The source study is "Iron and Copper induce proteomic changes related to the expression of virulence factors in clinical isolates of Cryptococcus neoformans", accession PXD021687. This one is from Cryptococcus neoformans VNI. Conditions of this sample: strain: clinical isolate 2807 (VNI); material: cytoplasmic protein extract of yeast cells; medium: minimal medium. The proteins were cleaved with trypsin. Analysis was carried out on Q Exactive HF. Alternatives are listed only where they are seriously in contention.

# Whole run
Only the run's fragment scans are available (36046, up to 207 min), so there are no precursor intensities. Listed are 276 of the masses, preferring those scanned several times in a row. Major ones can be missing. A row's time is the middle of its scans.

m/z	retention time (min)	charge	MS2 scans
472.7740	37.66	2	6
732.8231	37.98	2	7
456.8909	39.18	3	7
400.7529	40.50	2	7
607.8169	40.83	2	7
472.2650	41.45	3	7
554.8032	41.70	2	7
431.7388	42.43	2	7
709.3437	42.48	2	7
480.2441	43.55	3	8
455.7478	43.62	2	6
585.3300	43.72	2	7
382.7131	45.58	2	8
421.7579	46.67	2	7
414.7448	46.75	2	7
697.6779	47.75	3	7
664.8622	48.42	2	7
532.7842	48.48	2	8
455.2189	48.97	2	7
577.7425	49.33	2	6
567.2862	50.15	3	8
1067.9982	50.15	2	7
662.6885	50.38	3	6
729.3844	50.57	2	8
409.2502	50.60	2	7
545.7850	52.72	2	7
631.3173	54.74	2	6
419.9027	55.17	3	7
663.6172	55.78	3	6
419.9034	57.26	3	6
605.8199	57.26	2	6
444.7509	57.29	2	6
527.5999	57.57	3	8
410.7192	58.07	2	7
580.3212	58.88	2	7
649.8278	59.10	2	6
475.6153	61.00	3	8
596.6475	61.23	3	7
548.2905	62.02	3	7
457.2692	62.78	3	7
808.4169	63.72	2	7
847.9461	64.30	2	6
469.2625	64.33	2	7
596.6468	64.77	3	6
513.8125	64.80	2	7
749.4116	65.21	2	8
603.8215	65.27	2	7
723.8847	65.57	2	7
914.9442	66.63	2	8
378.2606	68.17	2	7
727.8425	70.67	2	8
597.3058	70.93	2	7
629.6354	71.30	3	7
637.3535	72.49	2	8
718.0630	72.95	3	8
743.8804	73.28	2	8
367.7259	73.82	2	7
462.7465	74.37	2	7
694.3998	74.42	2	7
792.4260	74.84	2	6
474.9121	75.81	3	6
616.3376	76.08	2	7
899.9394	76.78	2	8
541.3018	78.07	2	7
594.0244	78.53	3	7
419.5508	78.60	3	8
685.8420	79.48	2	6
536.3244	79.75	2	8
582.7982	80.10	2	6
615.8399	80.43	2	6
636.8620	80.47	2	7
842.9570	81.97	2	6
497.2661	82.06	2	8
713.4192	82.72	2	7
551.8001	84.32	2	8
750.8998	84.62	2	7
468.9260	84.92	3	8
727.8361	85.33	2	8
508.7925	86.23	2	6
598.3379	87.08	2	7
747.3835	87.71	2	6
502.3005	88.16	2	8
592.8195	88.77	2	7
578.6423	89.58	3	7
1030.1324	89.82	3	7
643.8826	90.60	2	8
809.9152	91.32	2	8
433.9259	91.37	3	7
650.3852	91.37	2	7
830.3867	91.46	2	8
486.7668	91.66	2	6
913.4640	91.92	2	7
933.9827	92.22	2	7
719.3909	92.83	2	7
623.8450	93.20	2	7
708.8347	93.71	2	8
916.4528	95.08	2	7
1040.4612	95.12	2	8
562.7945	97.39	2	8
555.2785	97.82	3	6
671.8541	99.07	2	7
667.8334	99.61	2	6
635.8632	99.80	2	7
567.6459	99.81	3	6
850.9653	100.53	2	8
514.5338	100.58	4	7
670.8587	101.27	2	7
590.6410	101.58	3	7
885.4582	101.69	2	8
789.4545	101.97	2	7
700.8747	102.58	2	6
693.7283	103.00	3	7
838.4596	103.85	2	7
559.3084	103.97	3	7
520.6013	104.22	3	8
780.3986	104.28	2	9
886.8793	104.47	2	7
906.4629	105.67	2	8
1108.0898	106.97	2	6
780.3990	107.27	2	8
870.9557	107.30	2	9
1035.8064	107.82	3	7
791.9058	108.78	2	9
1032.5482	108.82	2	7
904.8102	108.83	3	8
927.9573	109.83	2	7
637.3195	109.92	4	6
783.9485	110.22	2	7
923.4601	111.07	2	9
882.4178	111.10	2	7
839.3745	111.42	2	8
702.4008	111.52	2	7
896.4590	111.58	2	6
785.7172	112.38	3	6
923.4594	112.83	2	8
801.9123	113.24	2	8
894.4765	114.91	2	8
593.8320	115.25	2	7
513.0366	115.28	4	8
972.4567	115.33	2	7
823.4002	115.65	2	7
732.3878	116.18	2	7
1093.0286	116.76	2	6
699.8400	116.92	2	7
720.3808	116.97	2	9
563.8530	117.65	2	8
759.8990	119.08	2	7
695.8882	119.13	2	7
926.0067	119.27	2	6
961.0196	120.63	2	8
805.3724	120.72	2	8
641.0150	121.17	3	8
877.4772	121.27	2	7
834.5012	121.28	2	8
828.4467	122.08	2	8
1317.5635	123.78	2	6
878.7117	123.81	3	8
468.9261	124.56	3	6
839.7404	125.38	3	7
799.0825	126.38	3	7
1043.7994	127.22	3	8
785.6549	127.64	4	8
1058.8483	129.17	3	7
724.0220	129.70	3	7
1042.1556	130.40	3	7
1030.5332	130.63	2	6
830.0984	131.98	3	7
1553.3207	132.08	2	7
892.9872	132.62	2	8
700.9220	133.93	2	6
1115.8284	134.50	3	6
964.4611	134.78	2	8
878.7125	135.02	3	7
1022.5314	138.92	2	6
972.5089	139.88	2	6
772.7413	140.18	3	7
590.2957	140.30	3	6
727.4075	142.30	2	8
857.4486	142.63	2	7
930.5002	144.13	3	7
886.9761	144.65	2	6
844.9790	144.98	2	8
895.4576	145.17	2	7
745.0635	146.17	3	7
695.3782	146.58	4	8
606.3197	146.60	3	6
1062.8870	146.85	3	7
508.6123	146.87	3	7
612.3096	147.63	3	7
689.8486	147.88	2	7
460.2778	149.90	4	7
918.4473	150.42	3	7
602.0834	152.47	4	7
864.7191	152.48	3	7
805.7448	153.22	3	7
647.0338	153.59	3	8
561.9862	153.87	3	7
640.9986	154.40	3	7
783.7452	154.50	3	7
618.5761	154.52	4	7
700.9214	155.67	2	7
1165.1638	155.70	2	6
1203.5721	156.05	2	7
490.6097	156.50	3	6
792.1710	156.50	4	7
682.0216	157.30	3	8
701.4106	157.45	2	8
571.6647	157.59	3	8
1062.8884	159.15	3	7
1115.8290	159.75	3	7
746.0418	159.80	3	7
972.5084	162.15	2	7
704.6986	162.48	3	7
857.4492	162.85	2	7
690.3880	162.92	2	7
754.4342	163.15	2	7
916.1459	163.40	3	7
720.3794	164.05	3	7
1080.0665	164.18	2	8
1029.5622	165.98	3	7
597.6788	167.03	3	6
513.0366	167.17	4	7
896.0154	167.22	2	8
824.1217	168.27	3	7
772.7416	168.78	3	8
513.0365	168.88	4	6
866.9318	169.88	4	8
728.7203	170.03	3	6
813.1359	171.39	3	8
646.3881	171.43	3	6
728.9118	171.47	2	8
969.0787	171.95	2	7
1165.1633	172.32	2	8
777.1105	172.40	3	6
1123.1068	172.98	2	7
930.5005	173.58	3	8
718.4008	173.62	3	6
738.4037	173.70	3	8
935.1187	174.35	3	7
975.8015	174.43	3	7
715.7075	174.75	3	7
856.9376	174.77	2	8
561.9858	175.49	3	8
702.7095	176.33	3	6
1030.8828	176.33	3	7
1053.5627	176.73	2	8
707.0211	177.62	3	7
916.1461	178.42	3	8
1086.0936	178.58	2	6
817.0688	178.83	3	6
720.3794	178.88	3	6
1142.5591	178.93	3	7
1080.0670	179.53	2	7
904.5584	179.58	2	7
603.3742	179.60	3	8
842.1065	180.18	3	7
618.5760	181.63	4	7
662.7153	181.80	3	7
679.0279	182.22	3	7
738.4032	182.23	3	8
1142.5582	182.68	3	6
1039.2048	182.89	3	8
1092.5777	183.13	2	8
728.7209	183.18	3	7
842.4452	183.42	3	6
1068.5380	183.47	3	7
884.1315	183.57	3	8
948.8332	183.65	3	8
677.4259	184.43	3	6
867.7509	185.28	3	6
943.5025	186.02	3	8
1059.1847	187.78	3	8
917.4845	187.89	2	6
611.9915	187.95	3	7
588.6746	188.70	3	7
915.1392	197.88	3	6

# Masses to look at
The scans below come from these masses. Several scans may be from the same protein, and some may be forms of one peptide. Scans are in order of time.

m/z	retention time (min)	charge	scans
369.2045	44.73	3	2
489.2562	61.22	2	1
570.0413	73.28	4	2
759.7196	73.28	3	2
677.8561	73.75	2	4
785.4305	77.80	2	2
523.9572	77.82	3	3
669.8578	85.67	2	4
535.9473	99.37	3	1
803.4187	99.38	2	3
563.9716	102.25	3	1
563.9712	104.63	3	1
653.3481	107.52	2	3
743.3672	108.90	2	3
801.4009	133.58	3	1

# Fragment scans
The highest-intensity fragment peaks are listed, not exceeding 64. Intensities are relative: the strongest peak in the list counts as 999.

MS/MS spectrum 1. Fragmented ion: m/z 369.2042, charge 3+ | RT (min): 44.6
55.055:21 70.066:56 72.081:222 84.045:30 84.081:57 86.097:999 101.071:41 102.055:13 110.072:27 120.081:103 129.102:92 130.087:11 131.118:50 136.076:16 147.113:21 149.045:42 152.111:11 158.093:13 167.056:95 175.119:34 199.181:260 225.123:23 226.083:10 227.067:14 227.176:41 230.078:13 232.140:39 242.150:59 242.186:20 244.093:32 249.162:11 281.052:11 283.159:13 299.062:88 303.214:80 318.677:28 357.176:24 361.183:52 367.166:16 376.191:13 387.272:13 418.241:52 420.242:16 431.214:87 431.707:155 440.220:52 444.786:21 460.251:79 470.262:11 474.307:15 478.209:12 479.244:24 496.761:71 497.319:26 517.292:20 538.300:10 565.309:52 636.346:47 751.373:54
Leading candidate: LLQDAFDRK (99%)
Identified fragments: 84.045: immonium Q-NH3; 84.081: immonium K-NH3; 86.097: immonium L/I; 101.071: immonium Q; 120.081: immonium F; 129.102: y1-H2O; 130.087: y1-NH3; 147.113: y1; 152.111: y2^2; 199.181: a2; 227.176: b2; 242.150: int(LQ); 244.093: int(QD); 283.159: y4^2; 303.214: y2; 318.677: y5^2; 357.176: int(LQD); 376.191: y6^2; 418.241: y3; 431.214: y7-H2O^2; 431.707: y7-NH3^2; 440.220: y7^2; 470.262: b4; 496.761: y8^2; 565.309: y4; 636.346: y5; 751.373: y6

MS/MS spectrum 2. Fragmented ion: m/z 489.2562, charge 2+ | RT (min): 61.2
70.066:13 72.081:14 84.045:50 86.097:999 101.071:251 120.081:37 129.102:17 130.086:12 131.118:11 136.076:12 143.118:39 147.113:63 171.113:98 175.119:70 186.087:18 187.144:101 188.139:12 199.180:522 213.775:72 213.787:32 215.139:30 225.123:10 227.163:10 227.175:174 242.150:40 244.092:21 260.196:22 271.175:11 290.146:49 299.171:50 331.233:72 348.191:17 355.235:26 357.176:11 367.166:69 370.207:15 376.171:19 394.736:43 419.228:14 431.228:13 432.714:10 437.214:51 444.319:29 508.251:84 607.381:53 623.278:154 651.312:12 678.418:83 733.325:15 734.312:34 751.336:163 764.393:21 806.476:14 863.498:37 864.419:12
Against scan 1, the neutral mass is about 128.09 Da lighter. Shared peaks include scan 1's b2. Moved by the same mass: that scan's y2 to 175.119 (y1 here), y3 to 290.146 (y2 here), y4 to 437.214 (y3 here), y5 to 508.251 (y4 here), y6 to 623.278 (y5 here).
Leading candidate: LLQDAFDR (99%)
Identified fragments: 84.045: immonium Q-NH3; 86.097: immonium L/I; 101.071: immonium Q; 120.081: immonium F; 175.119: y1; 199.180: a2; 227.175: b2; 242.150: int(LQ); 244.092: int(QD); 290.146: y2; 355.235: b3; 357.176: int(LQD); 367.166: y6-H2O^2; 376.171: y6^2; 432.714: y7^2; 437.214: y3; 508.251: y4; 623.278: y5; 733.325: y6-H2O; 734.312: y6-NH3; 751.336: y6; 864.419: y7
Probable co-eluting peptide: LGQAYIALK/2 at m/z 488.79, with 147.113: y1; 171.113: b2; 260.196: y2; 299.171: b3; 331.233: y3; 370.207: b4; 444.319: y4; 607.381: y5; 678.418: y6; 806.476: y7; 863.498: y8

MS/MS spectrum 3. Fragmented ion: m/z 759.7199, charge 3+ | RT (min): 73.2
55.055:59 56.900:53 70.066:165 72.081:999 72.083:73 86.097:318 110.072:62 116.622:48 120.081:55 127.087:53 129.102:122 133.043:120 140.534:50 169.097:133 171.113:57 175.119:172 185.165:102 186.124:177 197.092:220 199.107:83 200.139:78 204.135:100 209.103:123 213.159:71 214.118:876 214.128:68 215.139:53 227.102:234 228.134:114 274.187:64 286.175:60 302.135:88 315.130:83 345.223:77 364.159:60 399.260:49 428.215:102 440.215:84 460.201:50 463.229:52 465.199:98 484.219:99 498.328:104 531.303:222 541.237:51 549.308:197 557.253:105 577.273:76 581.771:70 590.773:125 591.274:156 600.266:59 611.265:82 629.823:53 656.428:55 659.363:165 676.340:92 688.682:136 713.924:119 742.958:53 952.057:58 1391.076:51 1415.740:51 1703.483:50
Leading candidate: VNPEHVTDKC(cam)PEIVQWAVR (99%)
Identified fragments: 70.066: immonium P; 72.081: immonium V; 86.097: immonium L/I; 110.072: immonium H; 133.043: immonium C(cam); 171.113: int(AV); 175.119: y1; 185.165: int(IV-CO); 186.124: a2; 197.092: b2-NH3; 199.107: int(PE-CO); 200.139: int(VQ-CO); 213.159: int(IV); 214.118: b2; 227.102: int(PE); 228.134: int(VQ); 274.187: y2; 345.223: y3; 364.159: int(PEH); 440.215: b4; 463.229: int(PEHV); 531.303: y4; 549.308: y9^2; 577.273: b5; 581.771: b10-H2O^2; 590.773: b10^2; 591.274: b10^2 iso1; 659.363: y5; 676.340: b6; 688.682: y17^3

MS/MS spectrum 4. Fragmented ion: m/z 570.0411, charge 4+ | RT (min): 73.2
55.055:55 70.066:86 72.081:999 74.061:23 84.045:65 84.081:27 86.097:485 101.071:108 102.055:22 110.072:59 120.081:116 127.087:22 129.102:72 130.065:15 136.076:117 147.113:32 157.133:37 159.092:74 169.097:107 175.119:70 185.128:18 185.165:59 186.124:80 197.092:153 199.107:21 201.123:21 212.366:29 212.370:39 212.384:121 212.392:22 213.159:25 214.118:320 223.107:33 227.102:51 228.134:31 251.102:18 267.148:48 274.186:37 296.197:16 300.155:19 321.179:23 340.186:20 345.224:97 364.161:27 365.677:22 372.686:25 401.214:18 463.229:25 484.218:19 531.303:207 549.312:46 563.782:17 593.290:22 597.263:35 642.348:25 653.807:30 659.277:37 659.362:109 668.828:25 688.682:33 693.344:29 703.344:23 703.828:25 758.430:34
The same neutral mass as scan 3, at another charge and at about the same time. The peaks in common include scan 3's b2, y1, y2, y3, y4, y5, y9^2 and y17^3.
Leading candidate: VNPEHVTDKC(cam)PEIVQWAVR (99%)
Identified fragments: 70.066: immonium P; 72.081: immonium V; 74.061: immonium T; 84.045: immonium E-H2O; 84.081: immonium K-NH3; 86.097: immonium L/I; 101.071: immonium Q; 102.055: immonium E; 110.072: immonium H; 159.092: immonium W; 175.119: y1; 185.165: int(IV-CO); 186.124: a2; 197.092: b2-NH3; 199.107: int(PE-CO); 201.123: int(VT); 213.159: int(IV); 214.118: b2; 227.102: int(PE); 228.134: int(VQ); 274.186: y2; 340.186: int(PEI); 345.224: y3; 364.161: int(PEH); 463.229: int(PEHV); 531.303: y4; 549.312: y9^2; 659.362: y5; 688.682: y17^3; 703.828: b12^2; 758.430: y6

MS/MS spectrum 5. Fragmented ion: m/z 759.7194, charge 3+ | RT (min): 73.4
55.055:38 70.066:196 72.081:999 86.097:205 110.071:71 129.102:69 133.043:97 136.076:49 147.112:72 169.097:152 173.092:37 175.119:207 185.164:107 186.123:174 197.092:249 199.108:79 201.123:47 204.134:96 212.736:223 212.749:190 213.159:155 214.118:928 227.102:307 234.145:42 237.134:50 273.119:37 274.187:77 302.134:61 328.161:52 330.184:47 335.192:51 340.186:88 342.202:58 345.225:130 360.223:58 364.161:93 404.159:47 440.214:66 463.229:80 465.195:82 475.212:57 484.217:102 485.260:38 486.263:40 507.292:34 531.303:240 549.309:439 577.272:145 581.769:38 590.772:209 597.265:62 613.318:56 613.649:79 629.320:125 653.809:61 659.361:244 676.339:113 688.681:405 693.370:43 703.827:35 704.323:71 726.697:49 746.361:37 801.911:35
Same neutral mass as scan 4, at another charge and at about the same time. The peaks in common include scan 4's b12^2, y1, y2, y3, y4, y5, y9^2 and y17^3.
Leading candidate: VNPEHVTDKC(cam)PEIVQWAVR (99%)
Identified fragments: 70.066: immonium P; 72.081: immonium V; 86.097: immonium L/I; 110.071: immonium H; 133.043: immonium C(cam); 175.119: y1; 185.164: int(IV-CO); 186.123: a2; 197.092: b2-NH3; 199.108: int(PE-CO); 201.123: int(VT); 213.159: int(IV); 214.118: b2; 227.102: int(PE); 237.134: int(HV); 274.187: y2; 330.184: y5^2; 340.186: int(PEI); 342.202: int(EIV); 345.225: y3; 364.161: int(PEH); 404.159: int(DKC(cam)); 440.214: b4; 463.229: int(PEHV); 531.303: y4; 549.309: y9^2; 577.272: b5; 581.769: b10-H2O^2; 590.772: b10^2; 629.320: y10^2; 659.361: y5; 676.339: b6; 688.681: y17^3; 693.370: y11^2; 703.827: b12^2; 726.697: y18^3

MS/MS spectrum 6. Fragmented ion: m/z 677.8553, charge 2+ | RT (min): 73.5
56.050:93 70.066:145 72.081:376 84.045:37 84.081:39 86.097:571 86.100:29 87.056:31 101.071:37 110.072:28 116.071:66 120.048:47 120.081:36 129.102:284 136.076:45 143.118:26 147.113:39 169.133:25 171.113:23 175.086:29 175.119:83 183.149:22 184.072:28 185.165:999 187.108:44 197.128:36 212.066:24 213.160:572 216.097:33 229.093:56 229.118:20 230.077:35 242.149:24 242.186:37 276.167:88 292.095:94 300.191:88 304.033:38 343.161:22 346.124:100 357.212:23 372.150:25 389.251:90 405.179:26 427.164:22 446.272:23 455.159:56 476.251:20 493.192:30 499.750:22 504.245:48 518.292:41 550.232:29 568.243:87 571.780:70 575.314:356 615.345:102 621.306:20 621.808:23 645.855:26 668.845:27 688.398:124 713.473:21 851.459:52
Leading candidate: LVSGM(ox)YLGEITR (99%)
Identified fragments: 72.081: immonium V; 84.045: immonium E-H2O; 86.097: immonium L/I; 136.076: immonium Y; 143.118: int(LG-CO); 171.113: int(LG); 175.119: y1; 185.165: a2; 187.108: int(VS); 213.160: b2; 276.167: y2; 292.095: int(SGM(ox)); 300.191: b3; 357.212: b4; 389.251: y3; 455.159: int(SGM(ox)Y); 476.251: a5; 499.750: y8^2; 504.245: b5; 518.292: y4; 571.780: y10^2; 575.314: y5; 621.306: y11^2; 621.808: y11^2 iso1; 645.855: parent-CH4SO^2; 668.845: parent-H2O^2; 688.398: y6; 851.459: y7

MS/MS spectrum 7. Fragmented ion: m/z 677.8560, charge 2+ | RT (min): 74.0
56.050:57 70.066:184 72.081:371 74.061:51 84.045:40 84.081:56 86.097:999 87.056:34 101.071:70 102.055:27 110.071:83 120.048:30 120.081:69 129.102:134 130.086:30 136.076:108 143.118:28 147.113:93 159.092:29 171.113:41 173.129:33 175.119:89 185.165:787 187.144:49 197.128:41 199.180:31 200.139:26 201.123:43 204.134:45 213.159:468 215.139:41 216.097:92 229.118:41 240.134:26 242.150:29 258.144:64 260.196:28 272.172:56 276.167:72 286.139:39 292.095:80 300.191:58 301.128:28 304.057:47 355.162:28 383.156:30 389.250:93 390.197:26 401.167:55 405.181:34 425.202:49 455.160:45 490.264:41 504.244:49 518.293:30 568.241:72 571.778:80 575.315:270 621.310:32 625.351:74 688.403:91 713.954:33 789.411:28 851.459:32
The same precursor as scan 6. Recurring here: that scan's y2, y3, y4, y5, y6, y7, y10^2 and y11^2.
Leading candidate: LVSGM(ox)YLGEITR (99%)
Identified fragments: 72.081: immonium V; 74.061: immonium T; 84.045: immonium E-H2O; 86.097: immonium L/I; 102.055: immonium E; 136.076: immonium Y; 143.118: int(LG-CO); 171.113: int(LG); 175.119: y1; 185.165: a2; 187.144: int(IT-CO); 197.128: int(IT-H2O); 213.159: b2; 215.139: int(IT); 276.167: y2; 292.095: int(SGM(ox)); 300.191: b3; 389.250: y3; 455.160: int(SGM(ox)Y); 504.244: b5; 518.293: y4; 571.778: y10^2; 575.315: y5; 621.310: y11^2; 688.403: y6; 851.459: y7

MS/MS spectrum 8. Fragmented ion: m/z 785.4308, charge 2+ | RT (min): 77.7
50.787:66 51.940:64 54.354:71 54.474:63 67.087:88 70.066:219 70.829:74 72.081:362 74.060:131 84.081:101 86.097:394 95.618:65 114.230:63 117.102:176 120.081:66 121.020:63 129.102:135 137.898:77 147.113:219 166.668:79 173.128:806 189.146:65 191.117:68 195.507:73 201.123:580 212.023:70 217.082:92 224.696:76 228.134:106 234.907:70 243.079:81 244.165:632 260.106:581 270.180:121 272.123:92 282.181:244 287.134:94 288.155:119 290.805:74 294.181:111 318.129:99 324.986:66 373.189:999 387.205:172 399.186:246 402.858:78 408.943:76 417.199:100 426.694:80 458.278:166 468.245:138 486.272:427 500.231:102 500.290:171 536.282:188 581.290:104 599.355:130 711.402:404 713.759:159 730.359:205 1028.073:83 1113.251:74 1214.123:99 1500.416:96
Leading candidate: VC(cam)LILLQGHNQFK (99%)
Identified fragments: 72.081: immonium V; 84.081: immonium K-NH3; 86.097: immonium L/I; 120.081: immonium F; 129.102: y1-H2O; 147.113: y1; 260.106: b2; 294.181: y2; 373.189: b3; 387.205: int(C(cam)LI); 458.278: a4; 486.272: b4; 500.290: int(C(cam)LIL); 536.282: y4; 599.355: b5; 730.359: y6

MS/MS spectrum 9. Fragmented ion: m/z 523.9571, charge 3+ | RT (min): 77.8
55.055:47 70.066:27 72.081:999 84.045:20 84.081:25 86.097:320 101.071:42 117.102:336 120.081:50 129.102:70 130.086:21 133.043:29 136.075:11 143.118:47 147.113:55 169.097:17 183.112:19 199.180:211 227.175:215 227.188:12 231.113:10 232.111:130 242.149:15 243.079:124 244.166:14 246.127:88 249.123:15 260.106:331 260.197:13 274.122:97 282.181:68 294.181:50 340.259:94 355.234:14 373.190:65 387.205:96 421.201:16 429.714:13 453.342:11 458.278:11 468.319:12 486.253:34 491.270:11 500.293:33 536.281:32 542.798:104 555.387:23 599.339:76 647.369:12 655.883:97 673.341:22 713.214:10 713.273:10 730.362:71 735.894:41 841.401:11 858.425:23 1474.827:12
Same neutral mass as scan 8, in a different charge state and at about the same time. Recurring here: that scan's b2, b3, y1, y2, y4 and y6.
Leading candidate: VC(cam)LILLQGHNQFK (99%)
Identified fragments: 72.081: immonium V; 84.045: immonium Q-NH3; 84.081: immonium K-NH3; 86.097: immonium L/I; 101.071: immonium Q; 120.081: immonium F; 129.102: y1-H2O; 130.086: y1-NH3; 133.043: immonium C(cam); 147.113: y1; 199.180: int(LI-CO); 227.175: int(LI); 232.111: a2; 242.149: int(LQ); 246.127: int(C(cam)L-CO); 260.106: b2; 274.122: int(C(cam)L); 294.181: y2; 340.259: int(LIL); 355.234: int(LLQ); 373.190: b3; 387.205: int(C(cam)LI); 421.201: y7-NH3^2; 429.714: y7^2; 453.342: int(LILL); 468.319: int(ILLQ); 486.253: y8^2; 500.293: int(C(cam)LIL); 536.281: y4; 542.798: y9^2; 599.339: y10^2; 647.369: y11-NH3^2; 655.883: y11^2; 673.341: y5; 730.362: y6; 735.894: y12^2; 841.401: y7-NH3; 858.425: y7

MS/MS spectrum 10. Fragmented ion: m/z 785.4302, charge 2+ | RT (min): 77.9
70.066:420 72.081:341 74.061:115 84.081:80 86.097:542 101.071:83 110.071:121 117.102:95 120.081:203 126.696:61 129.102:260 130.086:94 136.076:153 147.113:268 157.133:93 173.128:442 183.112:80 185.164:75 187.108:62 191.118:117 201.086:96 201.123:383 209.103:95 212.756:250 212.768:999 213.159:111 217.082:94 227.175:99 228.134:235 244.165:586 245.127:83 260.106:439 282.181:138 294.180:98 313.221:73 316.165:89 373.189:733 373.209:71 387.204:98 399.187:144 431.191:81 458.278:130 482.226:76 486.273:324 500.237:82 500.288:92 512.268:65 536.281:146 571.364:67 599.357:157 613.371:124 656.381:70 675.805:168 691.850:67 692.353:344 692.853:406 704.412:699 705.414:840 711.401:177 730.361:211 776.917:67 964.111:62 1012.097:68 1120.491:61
Same precursor as scan 8 and at about the same time. Shared peaks include scan 8's b2, b3, b4, b5, y1, y2, y4 and y6.
Leading candidate: VC(cam)LILLQGHNQFK (99%)
Identified fragments: 72.081: immonium V; 84.081: immonium K-NH3; 86.097: immonium L/I; 101.071: immonium Q; 110.071: immonium H; 120.081: immonium F; 129.102: y1-H2O; 130.086: y1-NH3; 147.113: y1; 260.106: b2; 294.180: y2; 373.189: b3; 387.204: int(C(cam)LI); 458.278: a4; 486.273: b4; 500.288: int(C(cam)LIL); 536.281: y4; 571.364: a5; 599.357: b5; 730.361: y6; 776.917: parent-NH3^2

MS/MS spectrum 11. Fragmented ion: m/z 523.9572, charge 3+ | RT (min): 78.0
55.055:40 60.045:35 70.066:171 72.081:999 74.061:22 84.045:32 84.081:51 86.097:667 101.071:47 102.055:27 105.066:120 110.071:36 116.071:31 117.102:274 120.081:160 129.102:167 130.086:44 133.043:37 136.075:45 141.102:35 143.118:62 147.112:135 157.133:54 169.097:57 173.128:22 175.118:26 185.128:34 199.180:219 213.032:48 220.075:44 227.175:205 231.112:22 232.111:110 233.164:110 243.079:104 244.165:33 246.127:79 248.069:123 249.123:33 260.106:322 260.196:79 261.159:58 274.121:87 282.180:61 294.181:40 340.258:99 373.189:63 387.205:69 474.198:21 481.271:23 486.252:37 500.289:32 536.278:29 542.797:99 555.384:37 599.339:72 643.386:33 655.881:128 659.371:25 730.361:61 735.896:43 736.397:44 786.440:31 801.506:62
Same precursor as scan 9 and at about the same time. Shared peaks include scan 9's y2, y4, y6, y8^2, y9^2, y10^2, y11^2 and y12^2.
Leading candidate: VC(cam)LILLQGHNQFK (99%)
Identified fragments: 72.081: immonium V; 74.061: y1^2; 84.045: immonium Q-NH3; 84.081: immonium K-NH3; 86.097: immonium L/I; 101.071: immonium Q; 110.071: immonium H; 120.081: immonium F; 129.102: y1-H2O; 130.086: y1-NH3; 133.043: immonium C(cam); 147.112: y1; 199.180: int(LI-CO); 227.175: int(LI); 232.111: a2; 246.127: int(C(cam)L-CO); 260.106: b2; 274.121: int(C(cam)L); 294.181: y2; 340.258: int(LIL); 373.189: b3; 387.205: int(C(cam)LI); 486.252: y8^2; 500.289: int(C(cam)LIL); 536.278: y4; 542.797: y9^2; 599.339: y10^2; 655.881: y11^2; 730.361: y6; 735.896: y12^2; 736.397: y12^2 iso1

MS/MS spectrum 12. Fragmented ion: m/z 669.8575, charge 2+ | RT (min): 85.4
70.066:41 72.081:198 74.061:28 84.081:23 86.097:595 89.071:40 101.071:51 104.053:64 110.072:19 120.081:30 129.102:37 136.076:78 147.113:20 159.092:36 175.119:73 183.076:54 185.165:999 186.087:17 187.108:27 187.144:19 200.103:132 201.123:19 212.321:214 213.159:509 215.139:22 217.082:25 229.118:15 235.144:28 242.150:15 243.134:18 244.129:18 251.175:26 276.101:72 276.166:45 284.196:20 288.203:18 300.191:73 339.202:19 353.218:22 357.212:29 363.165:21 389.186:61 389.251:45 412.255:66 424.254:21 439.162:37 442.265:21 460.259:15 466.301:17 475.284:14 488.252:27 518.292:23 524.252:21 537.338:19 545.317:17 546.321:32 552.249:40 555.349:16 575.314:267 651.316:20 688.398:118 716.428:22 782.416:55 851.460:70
Relative to scan 6, this peptide measures about 16.00 Da lighter. Recurring here: that scan's b4, y1, y2, y3, y4, y5, y6 and y7. Moved by the same mass: that scan's b5 to 488.252.
Leading candidate: LVSGMYLGEITR (99%)
Identified fragments: 72.081: immonium V; 74.061: immonium T; 86.097: immonium L/I; 104.053: immonium M; 136.076: immonium Y; 175.119: y1; 185.165: a2; 187.108: int(VS); 187.144: int(IT-CO); 213.159: b2; 215.139: int(IT); 243.134: int(EI); 244.129: int(VSG); 276.101: int(SGM); 276.166: y2; 300.191: b3; 339.202: b4-H2O; 357.212: b4; 389.251: y3; 439.162: int(SGMY); 460.259: a5; 488.252: b5; 518.292: y4; 575.314: y5; 651.316: b6; 688.398: y6; 851.460: y7

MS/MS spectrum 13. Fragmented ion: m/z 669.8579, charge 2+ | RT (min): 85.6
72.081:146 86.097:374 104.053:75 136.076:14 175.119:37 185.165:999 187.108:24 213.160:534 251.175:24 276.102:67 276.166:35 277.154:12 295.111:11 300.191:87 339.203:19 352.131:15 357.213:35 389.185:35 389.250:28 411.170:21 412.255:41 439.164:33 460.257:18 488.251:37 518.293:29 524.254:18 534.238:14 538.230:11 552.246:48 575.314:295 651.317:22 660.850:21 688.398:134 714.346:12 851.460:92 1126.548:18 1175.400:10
The same precursor as scan 12 and at about the same time. The peaks in common include that scan's b6, y1, y2, y3, y4, y5, y6 and y7.
Leading candidate: LVSGMYLGEITR (99%)
Identified fragments: 72.081: immonium V; 86.097: immonium L/I; 104.053: immonium M; 136.076: immonium Y; 175.119: y1; 185.165: a2; 187.108: int(VS); 213.160: b2; 276.102: int(SGM); 276.166: y2; 277.154: int(YL); 295.111: int(MY); 300.191: b3; 339.203: b4-H2O; 352.131: int(GMY); 357.213: b4; 389.250: y3; 439.164: int(SGMY); 460.257: a5; 488.251: b5; 518.293: y4; 575.314: y5; 651.317: b6; 660.850: parent-H2O^2; 688.398: y6; 851.460: y7; 1126.548: y10

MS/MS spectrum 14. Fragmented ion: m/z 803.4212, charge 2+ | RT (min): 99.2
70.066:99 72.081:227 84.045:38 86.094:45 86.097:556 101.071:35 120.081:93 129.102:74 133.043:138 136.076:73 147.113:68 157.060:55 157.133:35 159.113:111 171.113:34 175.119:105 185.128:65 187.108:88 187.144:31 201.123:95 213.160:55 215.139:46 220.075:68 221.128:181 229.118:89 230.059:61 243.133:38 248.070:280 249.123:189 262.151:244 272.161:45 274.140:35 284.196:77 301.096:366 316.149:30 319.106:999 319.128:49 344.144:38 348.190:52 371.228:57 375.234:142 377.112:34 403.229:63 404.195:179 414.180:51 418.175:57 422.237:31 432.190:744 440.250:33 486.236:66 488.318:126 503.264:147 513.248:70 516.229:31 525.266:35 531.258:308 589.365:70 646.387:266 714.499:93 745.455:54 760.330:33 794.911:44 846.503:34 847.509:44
Leading candidate: C(cam)SALVNDTVGTLLSR (99%)
Identified fragments: 72.081: immonium V; 86.097: immonium L/I; 133.043: a1; 157.133: int(AL-CO); 175.119: y1; 185.128: int(AL); 187.144: int(TL-CO); 201.123: int(TV); 213.160: int(LV); 215.139: int(TL); 220.075: a2; 230.059: b2-H2O; 248.070: b2; 262.151: y2; 272.161: int(SAL); 284.196: int(ALV); 301.096: b3-H2O; 316.149: int(DTV); 319.106: b3; 371.228: int(SALV); 375.234: y3; 404.195: a4; 414.180: b4-H2O; 432.190: b4; 488.318: y4; 503.264: a5; 513.248: b5-H2O; 531.258: b5; 589.365: y5; 646.387: y6; 745.455: y7; 760.330: b7; 846.503: y8

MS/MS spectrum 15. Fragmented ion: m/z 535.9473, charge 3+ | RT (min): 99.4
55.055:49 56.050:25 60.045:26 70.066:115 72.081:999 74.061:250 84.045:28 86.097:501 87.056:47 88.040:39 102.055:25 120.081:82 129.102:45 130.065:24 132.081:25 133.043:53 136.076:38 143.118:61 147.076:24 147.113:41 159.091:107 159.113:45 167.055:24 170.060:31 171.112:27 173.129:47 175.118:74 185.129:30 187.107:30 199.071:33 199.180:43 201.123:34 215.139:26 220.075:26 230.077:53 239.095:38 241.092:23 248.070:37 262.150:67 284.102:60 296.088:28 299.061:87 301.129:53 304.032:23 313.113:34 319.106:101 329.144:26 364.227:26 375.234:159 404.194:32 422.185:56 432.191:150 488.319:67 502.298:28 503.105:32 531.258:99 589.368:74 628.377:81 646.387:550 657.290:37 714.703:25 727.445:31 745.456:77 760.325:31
The same neutral mass as scan 14, in a different charge state and at about the same time. Shared peaks include scan 14's b7, y1, y2, y3, y4, y5, y6 and y7.
Leading candidate: C(cam)SALVNDTVGTLLSR (99%)
Identified fragments: 60.045: immonium S; 72.081: immonium V; 74.061: immonium T; 86.097: immonium L/I; 87.056: immonium N; 88.040: immonium D; 133.043: a1; 173.129: int(TV-CO); 175.118: y1; 185.129: int(AL); 201.123: int(TV); 215.139: int(TL); 220.075: a2; 230.077: int(ND); 248.070: b2; 262.150: y2; 319.106: b3; 329.144: int(VND); 364.227: y7-H2O^2; 375.234: y3; 404.194: a4; 432.191: b4; 488.319: y4; 531.258: b5; 589.368: y5; 628.377: y6-H2O; 646.387: y6; 727.445: y7-H2O; 745.456: y7; 760.325: b7

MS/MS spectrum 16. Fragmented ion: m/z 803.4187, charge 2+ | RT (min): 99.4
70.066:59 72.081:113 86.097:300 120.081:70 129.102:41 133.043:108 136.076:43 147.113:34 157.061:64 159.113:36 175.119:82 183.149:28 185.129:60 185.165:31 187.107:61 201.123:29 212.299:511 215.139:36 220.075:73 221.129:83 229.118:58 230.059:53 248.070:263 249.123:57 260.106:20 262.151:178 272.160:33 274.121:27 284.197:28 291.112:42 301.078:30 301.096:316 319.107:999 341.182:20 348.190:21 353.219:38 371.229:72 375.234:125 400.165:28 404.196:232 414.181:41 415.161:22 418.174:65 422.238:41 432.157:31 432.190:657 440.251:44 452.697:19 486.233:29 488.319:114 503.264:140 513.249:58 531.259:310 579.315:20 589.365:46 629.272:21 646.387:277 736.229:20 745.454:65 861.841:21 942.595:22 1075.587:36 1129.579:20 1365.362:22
The same neutral mass as scan 15, in a different charge state and at about the same time. Shared peaks include that scan's b5, y1, y2, y3, y4, y5, y6 and y7.
Leading candidate: C(cam)SALVNDTVGTLLSR (99%)
Identified fragments: 72.081: immonium V; 86.097: immonium L/I; 133.043: a1; 175.119: y1; 185.129: int(AL); 201.123: int(TV); 215.139: int(TL); 220.075: a2; 230.059: b2-H2O; 248.070: b2; 262.151: y2; 272.160: int(SAL); 284.197: int(ALV); 291.112: a3; 301.096: b3-H2O; 319.107: b3; 371.229: int(SALV); 375.234: y3; 404.196: a4; 414.181: b4-H2O; 432.190: b4; 488.319: y4; 503.264: a5; 513.249: b5-H2O; 531.259: b5; 579.315: y11-NH3^2; 589.365: y5; 646.387: y6; 745.454: y7

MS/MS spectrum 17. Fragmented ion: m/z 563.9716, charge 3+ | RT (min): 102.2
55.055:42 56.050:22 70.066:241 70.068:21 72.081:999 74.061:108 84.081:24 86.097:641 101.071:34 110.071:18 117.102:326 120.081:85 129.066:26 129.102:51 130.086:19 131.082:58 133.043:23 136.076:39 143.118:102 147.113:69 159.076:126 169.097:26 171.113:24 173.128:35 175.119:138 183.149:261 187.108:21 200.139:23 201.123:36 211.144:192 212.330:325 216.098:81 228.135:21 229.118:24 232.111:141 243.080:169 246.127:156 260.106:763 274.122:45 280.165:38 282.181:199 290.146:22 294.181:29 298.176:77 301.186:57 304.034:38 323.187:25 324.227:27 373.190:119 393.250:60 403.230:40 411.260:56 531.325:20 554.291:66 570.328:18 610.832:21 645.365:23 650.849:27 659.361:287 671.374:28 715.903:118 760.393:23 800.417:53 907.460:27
Leading candidate: VC(cam)LPISIFDNKLDR (99%)
Identified fragments: 70.066: immonium P; 72.081: immonium V; 84.081: immonium K-NH3; 86.097: immonium L/I; 120.081: immonium F; 133.043: immonium C(cam); 173.128: int(IS-CO); 175.119: y1; 183.149: int(LP-CO); 201.123: int(IS); 211.144: int(LP); 229.118: int(LD); 232.111: a2; 246.127: int(C(cam)L-CO); 260.106: b2; 274.122: int(C(cam)L); 280.165: int(PIS-H2O); 290.146: y2; 298.176: int(PIS); 323.187: y5^2; 324.227: int(LPI); 373.190: b3; 403.230: y3; 411.260: int(LPIS); 531.325: y4; 554.291: y9^2; 610.832: y10^2; 645.365: y5; 650.849: y11-NH3^2; 659.361: y11^2; 715.903: y12^2; 760.393: y6; 907.460: y7

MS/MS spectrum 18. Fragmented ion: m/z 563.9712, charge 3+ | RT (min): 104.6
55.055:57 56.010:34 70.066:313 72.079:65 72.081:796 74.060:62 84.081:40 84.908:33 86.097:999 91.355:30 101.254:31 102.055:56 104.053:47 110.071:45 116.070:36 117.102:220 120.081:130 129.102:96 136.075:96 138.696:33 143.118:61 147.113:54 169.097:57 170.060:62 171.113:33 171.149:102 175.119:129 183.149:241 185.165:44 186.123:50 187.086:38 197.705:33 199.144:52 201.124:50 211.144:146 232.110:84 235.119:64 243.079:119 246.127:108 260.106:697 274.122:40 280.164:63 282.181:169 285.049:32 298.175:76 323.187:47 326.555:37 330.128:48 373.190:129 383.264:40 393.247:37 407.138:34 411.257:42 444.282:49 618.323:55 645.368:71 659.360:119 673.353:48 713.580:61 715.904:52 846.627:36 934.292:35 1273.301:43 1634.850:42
The same precursor as scan 17, but 2 min later. Recurring here: that scan's b2, b3, y1, y5, y5^2, y11^2 and y12^2.
Leading candidate: VC(cam)LPISIFDNKLDR (90%)
Identified fragments: 70.066: immonium P; 72.081: immonium V; 84.081: immonium K-NH3; 86.097: immonium L/I; 120.081: immonium F; 175.119: y1; 183.149: int(LP-CO); 201.124: int(IS); 211.144: int(LP); 232.110: a2; 246.127: int(C(cam)L-CO); 260.106: b2; 274.122: int(C(cam)L); 280.164: int(PIS-H2O); 298.175: int(PIS); 323.187: y5^2; 373.190: b3; 411.257: int(LPIS); 645.368: y5; 659.360: y11^2; 673.353: int(PISIFD); 715.904: y12^2

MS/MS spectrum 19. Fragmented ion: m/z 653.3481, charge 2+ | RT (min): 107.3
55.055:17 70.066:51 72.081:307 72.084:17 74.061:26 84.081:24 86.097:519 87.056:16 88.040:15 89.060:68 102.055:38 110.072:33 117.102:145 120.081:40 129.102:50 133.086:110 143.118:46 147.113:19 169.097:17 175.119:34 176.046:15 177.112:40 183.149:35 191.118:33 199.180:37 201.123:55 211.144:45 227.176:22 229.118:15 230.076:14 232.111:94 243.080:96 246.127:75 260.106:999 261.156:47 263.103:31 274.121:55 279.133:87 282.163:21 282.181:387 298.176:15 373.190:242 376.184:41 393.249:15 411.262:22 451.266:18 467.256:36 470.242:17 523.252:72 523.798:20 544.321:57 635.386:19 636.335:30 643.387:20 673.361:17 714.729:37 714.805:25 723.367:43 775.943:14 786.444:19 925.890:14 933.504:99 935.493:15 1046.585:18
Against scan 18, the neutral mass is about 384.21 Da lighter. Shared peaks include scan 18's b2 and b3. Shifted by that mass, divided by the ion's charge: scan 18's y5 to 261.156 (y2 here), y11^2 to 467.256 (y8^2 here), y12^2 to 523.798 (y9^2 here).
Leading candidate: VC(cam)LPISIFDNK (99%)
Identified fragments: 70.066: immonium P; 72.081: immonium V; 84.081: immonium K-NH3; 86.097: immonium L/I; 87.056: immonium N; 88.040: immonium D; 120.081: immonium F; 129.102: y1-H2O; 147.113: y1; 183.149: int(LP-CO); 201.123: int(IS); 211.144: int(LP); 230.076: int(DN); 232.111: a2; 246.127: int(C(cam)L-CO); 260.106: b2; 261.156: y2; 263.103: int(FD); 274.121: int(C(cam)L); 298.176: int(PIS); 373.190: b3; 376.184: y3; 411.262: int(LPIS); 467.256: y8^2; 470.242: b4; 523.252: y4; 523.798: y9^2; 636.335: y5; 723.367: y6; 933.504: y8; 1046.585: y9

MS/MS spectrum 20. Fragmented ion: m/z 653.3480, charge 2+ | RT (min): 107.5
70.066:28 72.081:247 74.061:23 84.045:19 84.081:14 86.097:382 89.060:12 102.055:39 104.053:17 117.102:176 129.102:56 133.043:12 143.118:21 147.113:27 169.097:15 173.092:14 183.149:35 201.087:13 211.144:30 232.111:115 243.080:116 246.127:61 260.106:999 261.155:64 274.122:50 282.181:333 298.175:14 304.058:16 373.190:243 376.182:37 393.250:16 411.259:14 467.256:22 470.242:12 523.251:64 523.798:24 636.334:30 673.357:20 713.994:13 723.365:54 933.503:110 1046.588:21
Same precursor as scan 19 and at about the same time. Recurring here: scan 19's y3, y4, y5, y6, y8, y8^2, y9 and y9^2.
Leading candidate: VC(cam)LPISIFDNK (99%)
Identified fragments: 70.066: immonium P; 72.081: immonium V; 84.081: immonium K-NH3; 86.097: immonium L/I; 129.102: y1-H2O; 133.043: immonium C(cam); 147.113: y1; 183.149: int(LP-CO); 211.144: int(LP); 232.111: a2; 246.127: int(C(cam)L-CO); 260.106: b2; 261.155: y2; 274.122: int(C(cam)L); 298.175: int(PIS); 373.190: b3; 376.182: y3; 411.259: int(LPIS); 467.256: y8^2; 470.242: b4; 523.251: y4; 523.798: y9^2; 636.334: y5; 673.357: int(PISIFD); 723.365: y6; 933.503: y8; 1046.588: y9

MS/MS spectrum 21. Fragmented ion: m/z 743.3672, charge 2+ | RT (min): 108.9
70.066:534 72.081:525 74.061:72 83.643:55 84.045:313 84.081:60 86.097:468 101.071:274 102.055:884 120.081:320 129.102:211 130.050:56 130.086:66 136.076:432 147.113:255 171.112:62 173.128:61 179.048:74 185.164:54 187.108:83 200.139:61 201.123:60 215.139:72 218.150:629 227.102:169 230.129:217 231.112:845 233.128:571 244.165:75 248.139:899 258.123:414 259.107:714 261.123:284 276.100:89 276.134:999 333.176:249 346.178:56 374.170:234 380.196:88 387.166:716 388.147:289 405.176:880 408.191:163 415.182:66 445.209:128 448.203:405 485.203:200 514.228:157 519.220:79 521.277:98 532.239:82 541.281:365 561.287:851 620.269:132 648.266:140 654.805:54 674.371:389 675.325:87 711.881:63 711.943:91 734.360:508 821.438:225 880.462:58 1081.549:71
Leading candidate: QFEPYFILDDAK (99%)
Identified fragments: 70.066: immonium P; 84.045: immonium E-H2O; 84.081: immonium K-NH3; 86.097: immonium L/I; 101.071: a1; 102.055: immonium E; 120.081: immonium F; 129.102: y1-H2O; 130.086: y1-NH3; 136.076: immonium Y; 147.113: y1; 200.139: y2-H2O; 201.123: y2-NH3; 218.150: y2; 227.102: int(EP); 233.128: int(PY-CO); 248.139: a2; 258.123: b2-H2O; 259.107: b2-NH3; 261.123: int(PY); 276.134: b2; 333.176: y3; 374.170: int(FEP); 387.166: b3-H2O; 388.147: b3-NH3; 405.176: b3; 408.191: int(PYF); 415.182: int(LDDA); 448.203: y4; 485.203: b4-NH3; 521.277: int(PYFI); 541.281: y9^2; 561.287: y5; 648.266: b5-NH3; 674.371: y6; 734.360: parent-H2O^2; 821.438: y7; 1081.549: y9

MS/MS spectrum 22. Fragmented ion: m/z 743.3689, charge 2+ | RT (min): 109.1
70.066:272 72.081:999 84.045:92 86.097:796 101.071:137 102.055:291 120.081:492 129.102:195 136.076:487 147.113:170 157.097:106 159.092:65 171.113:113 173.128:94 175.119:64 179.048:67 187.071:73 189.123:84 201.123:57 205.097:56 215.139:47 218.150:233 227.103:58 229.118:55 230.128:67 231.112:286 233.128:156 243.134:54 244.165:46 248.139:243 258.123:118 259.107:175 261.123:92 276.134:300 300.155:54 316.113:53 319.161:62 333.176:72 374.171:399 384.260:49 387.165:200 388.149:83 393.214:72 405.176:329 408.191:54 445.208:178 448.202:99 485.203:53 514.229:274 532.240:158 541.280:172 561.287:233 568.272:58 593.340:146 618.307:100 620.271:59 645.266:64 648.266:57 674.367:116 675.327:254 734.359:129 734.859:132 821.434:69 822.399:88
Same precursor as scan 21 and at about the same time. Recurring here: that scan's y1, y2, y3, y4, y5, y6, y7 and y9^2.
Leading candidate: QFEPYFILDDAK (99%)
Identified fragments: 70.066: immonium P; 84.045: immonium E-H2O; 86.097: immonium L/I; 101.071: a1; 102.055: immonium E; 120.081: immonium F; 129.102: y1-H2O; 136.076: immonium Y; 147.113: y1; 187.071: int(DA); 201.123: y2-NH3; 218.150: y2; 227.103: int(EP); 229.118: int(LD); 233.128: int(PY-CO); 248.139: a2; 258.123: b2-H2O; 259.107: b2-NH3; 261.123: int(PY); 276.134: b2; 333.176: y3; 374.171: int(FEP); 387.165: b3-H2O; 388.149: b3-NH3; 405.176: b3; 408.191: int(PYF); 448.202: y4; 485.203: b4-NH3; 541.280: y9^2; 561.287: y5; 648.266: b5-NH3; 674.367: y6; 734.359: parent-H2O^2; 734.859: parent-NH3^2; 821.434: y7

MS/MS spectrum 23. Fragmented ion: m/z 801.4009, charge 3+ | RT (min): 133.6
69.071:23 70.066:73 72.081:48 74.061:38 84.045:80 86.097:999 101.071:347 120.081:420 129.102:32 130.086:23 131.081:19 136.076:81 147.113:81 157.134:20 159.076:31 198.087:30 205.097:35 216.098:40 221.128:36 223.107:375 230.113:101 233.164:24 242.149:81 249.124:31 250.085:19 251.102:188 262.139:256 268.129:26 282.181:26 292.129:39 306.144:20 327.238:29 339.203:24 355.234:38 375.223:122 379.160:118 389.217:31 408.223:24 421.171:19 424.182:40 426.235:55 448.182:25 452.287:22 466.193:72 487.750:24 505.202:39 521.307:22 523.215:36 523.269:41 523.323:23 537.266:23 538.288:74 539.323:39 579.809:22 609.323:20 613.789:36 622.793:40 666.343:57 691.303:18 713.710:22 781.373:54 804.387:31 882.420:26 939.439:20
Leading candidate: SYQSGPALIGAIFGTGTN(deam)GAYIDK (99%)
Identified fragments: 70.066: immonium P; 74.061: y1^2; 84.045: immonium Q-NH3; 86.097: immonium L/I; 101.071: immonium Q; 120.081: immonium F; 129.102: y1-H2O; 130.086: y1-NH3; 131.081: int(GT-CO); 136.076: immonium Y; 147.113: y1; 159.076: int(GT); 198.087: int(QS-H2O); 205.097: int(FG); 216.098: int(QS); 223.107: a2; 242.149: int(IGA); 251.102: b2; 262.139: y2; 282.181: int(PAL); 292.129: int(YQ); 306.144: int(FGT); 339.203: int(GPAL); 355.234: int(ALIG); 375.223: y3; 379.160: b3; 389.217: int(GAIF); 448.182: b4-H2O; 452.287: int(PALIG); 466.193: b4; 505.202: b5-H2O; 523.215: b5; 523.323: int(PALIGA); 538.288: y4; 609.323: y5; 613.789: y12-H2O^2; 622.793: y12^2; 666.343: y6; 691.303: b7; 781.373: y7; 804.387: b8; 882.420: y8; 939.439: y9

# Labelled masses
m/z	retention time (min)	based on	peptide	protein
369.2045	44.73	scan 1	LLQDAFDRK	Phosphotransferase (J9VNK3)
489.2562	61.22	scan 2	LLQDAFDR	Phosphotransferase (J9VNK3)
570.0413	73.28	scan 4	VNPEHVTDKC(cam)PEIVQWAVR	Phosphotransferase (J9VNK3)
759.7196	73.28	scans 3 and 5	VNPEHVTDKC(cam)PEIVQWAVR	Phosphotransferase (J9VNK3)
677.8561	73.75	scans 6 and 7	LVSGM(ox)YLGEITR	Phosphotransferase (J9VNK3)
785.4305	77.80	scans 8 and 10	VC(cam)LILLQGHNQFK	Phosphotransferase (J9VNK3)
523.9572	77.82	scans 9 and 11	VC(cam)LILLQGHNQFK	Phosphotransferase (J9VNK3)
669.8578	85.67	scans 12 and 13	LVSGMYLGEITR	Phosphotransferase (J9VNK3)
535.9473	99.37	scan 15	C(cam)SALVNDTVGTLLSR	Phosphotransferase (J9VNK3)
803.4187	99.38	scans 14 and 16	C(cam)SALVNDTVGTLLSR	Phosphotransferase (J9VNK3)
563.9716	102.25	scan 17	VC(cam)LPISIFDNKLDR	Phosphotransferase (J9VNK3)
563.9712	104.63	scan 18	VC(cam)LPISIFDNKLDR	Phosphotransferase (J9VNK3)
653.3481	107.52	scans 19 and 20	VC(cam)LPISIFDNK	Phosphotransferase (J9VNK3)
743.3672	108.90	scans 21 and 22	QFEPYFILDDAK	Phosphotransferase (J9VNK3)
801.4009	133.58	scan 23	SYQSGPALIGAIFGTGTN(deam)GAYIDK	Phosphotransferase (J9VNK3)

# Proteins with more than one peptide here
- Scans 1, 2, 3, 4, 5, 6, 7, 8, 9, 10, 11, 12, 13, 14, 15, 16, 17, 18, 19, 20, 21, 22 and 23: 10 peptides of Phosphotransferase (CNAG_03769, J9VNK3). These scans cover residues 9-20, 74-86, 176-184, 190-228, 268-281, 294-305 and 359-377 of its 488 residues.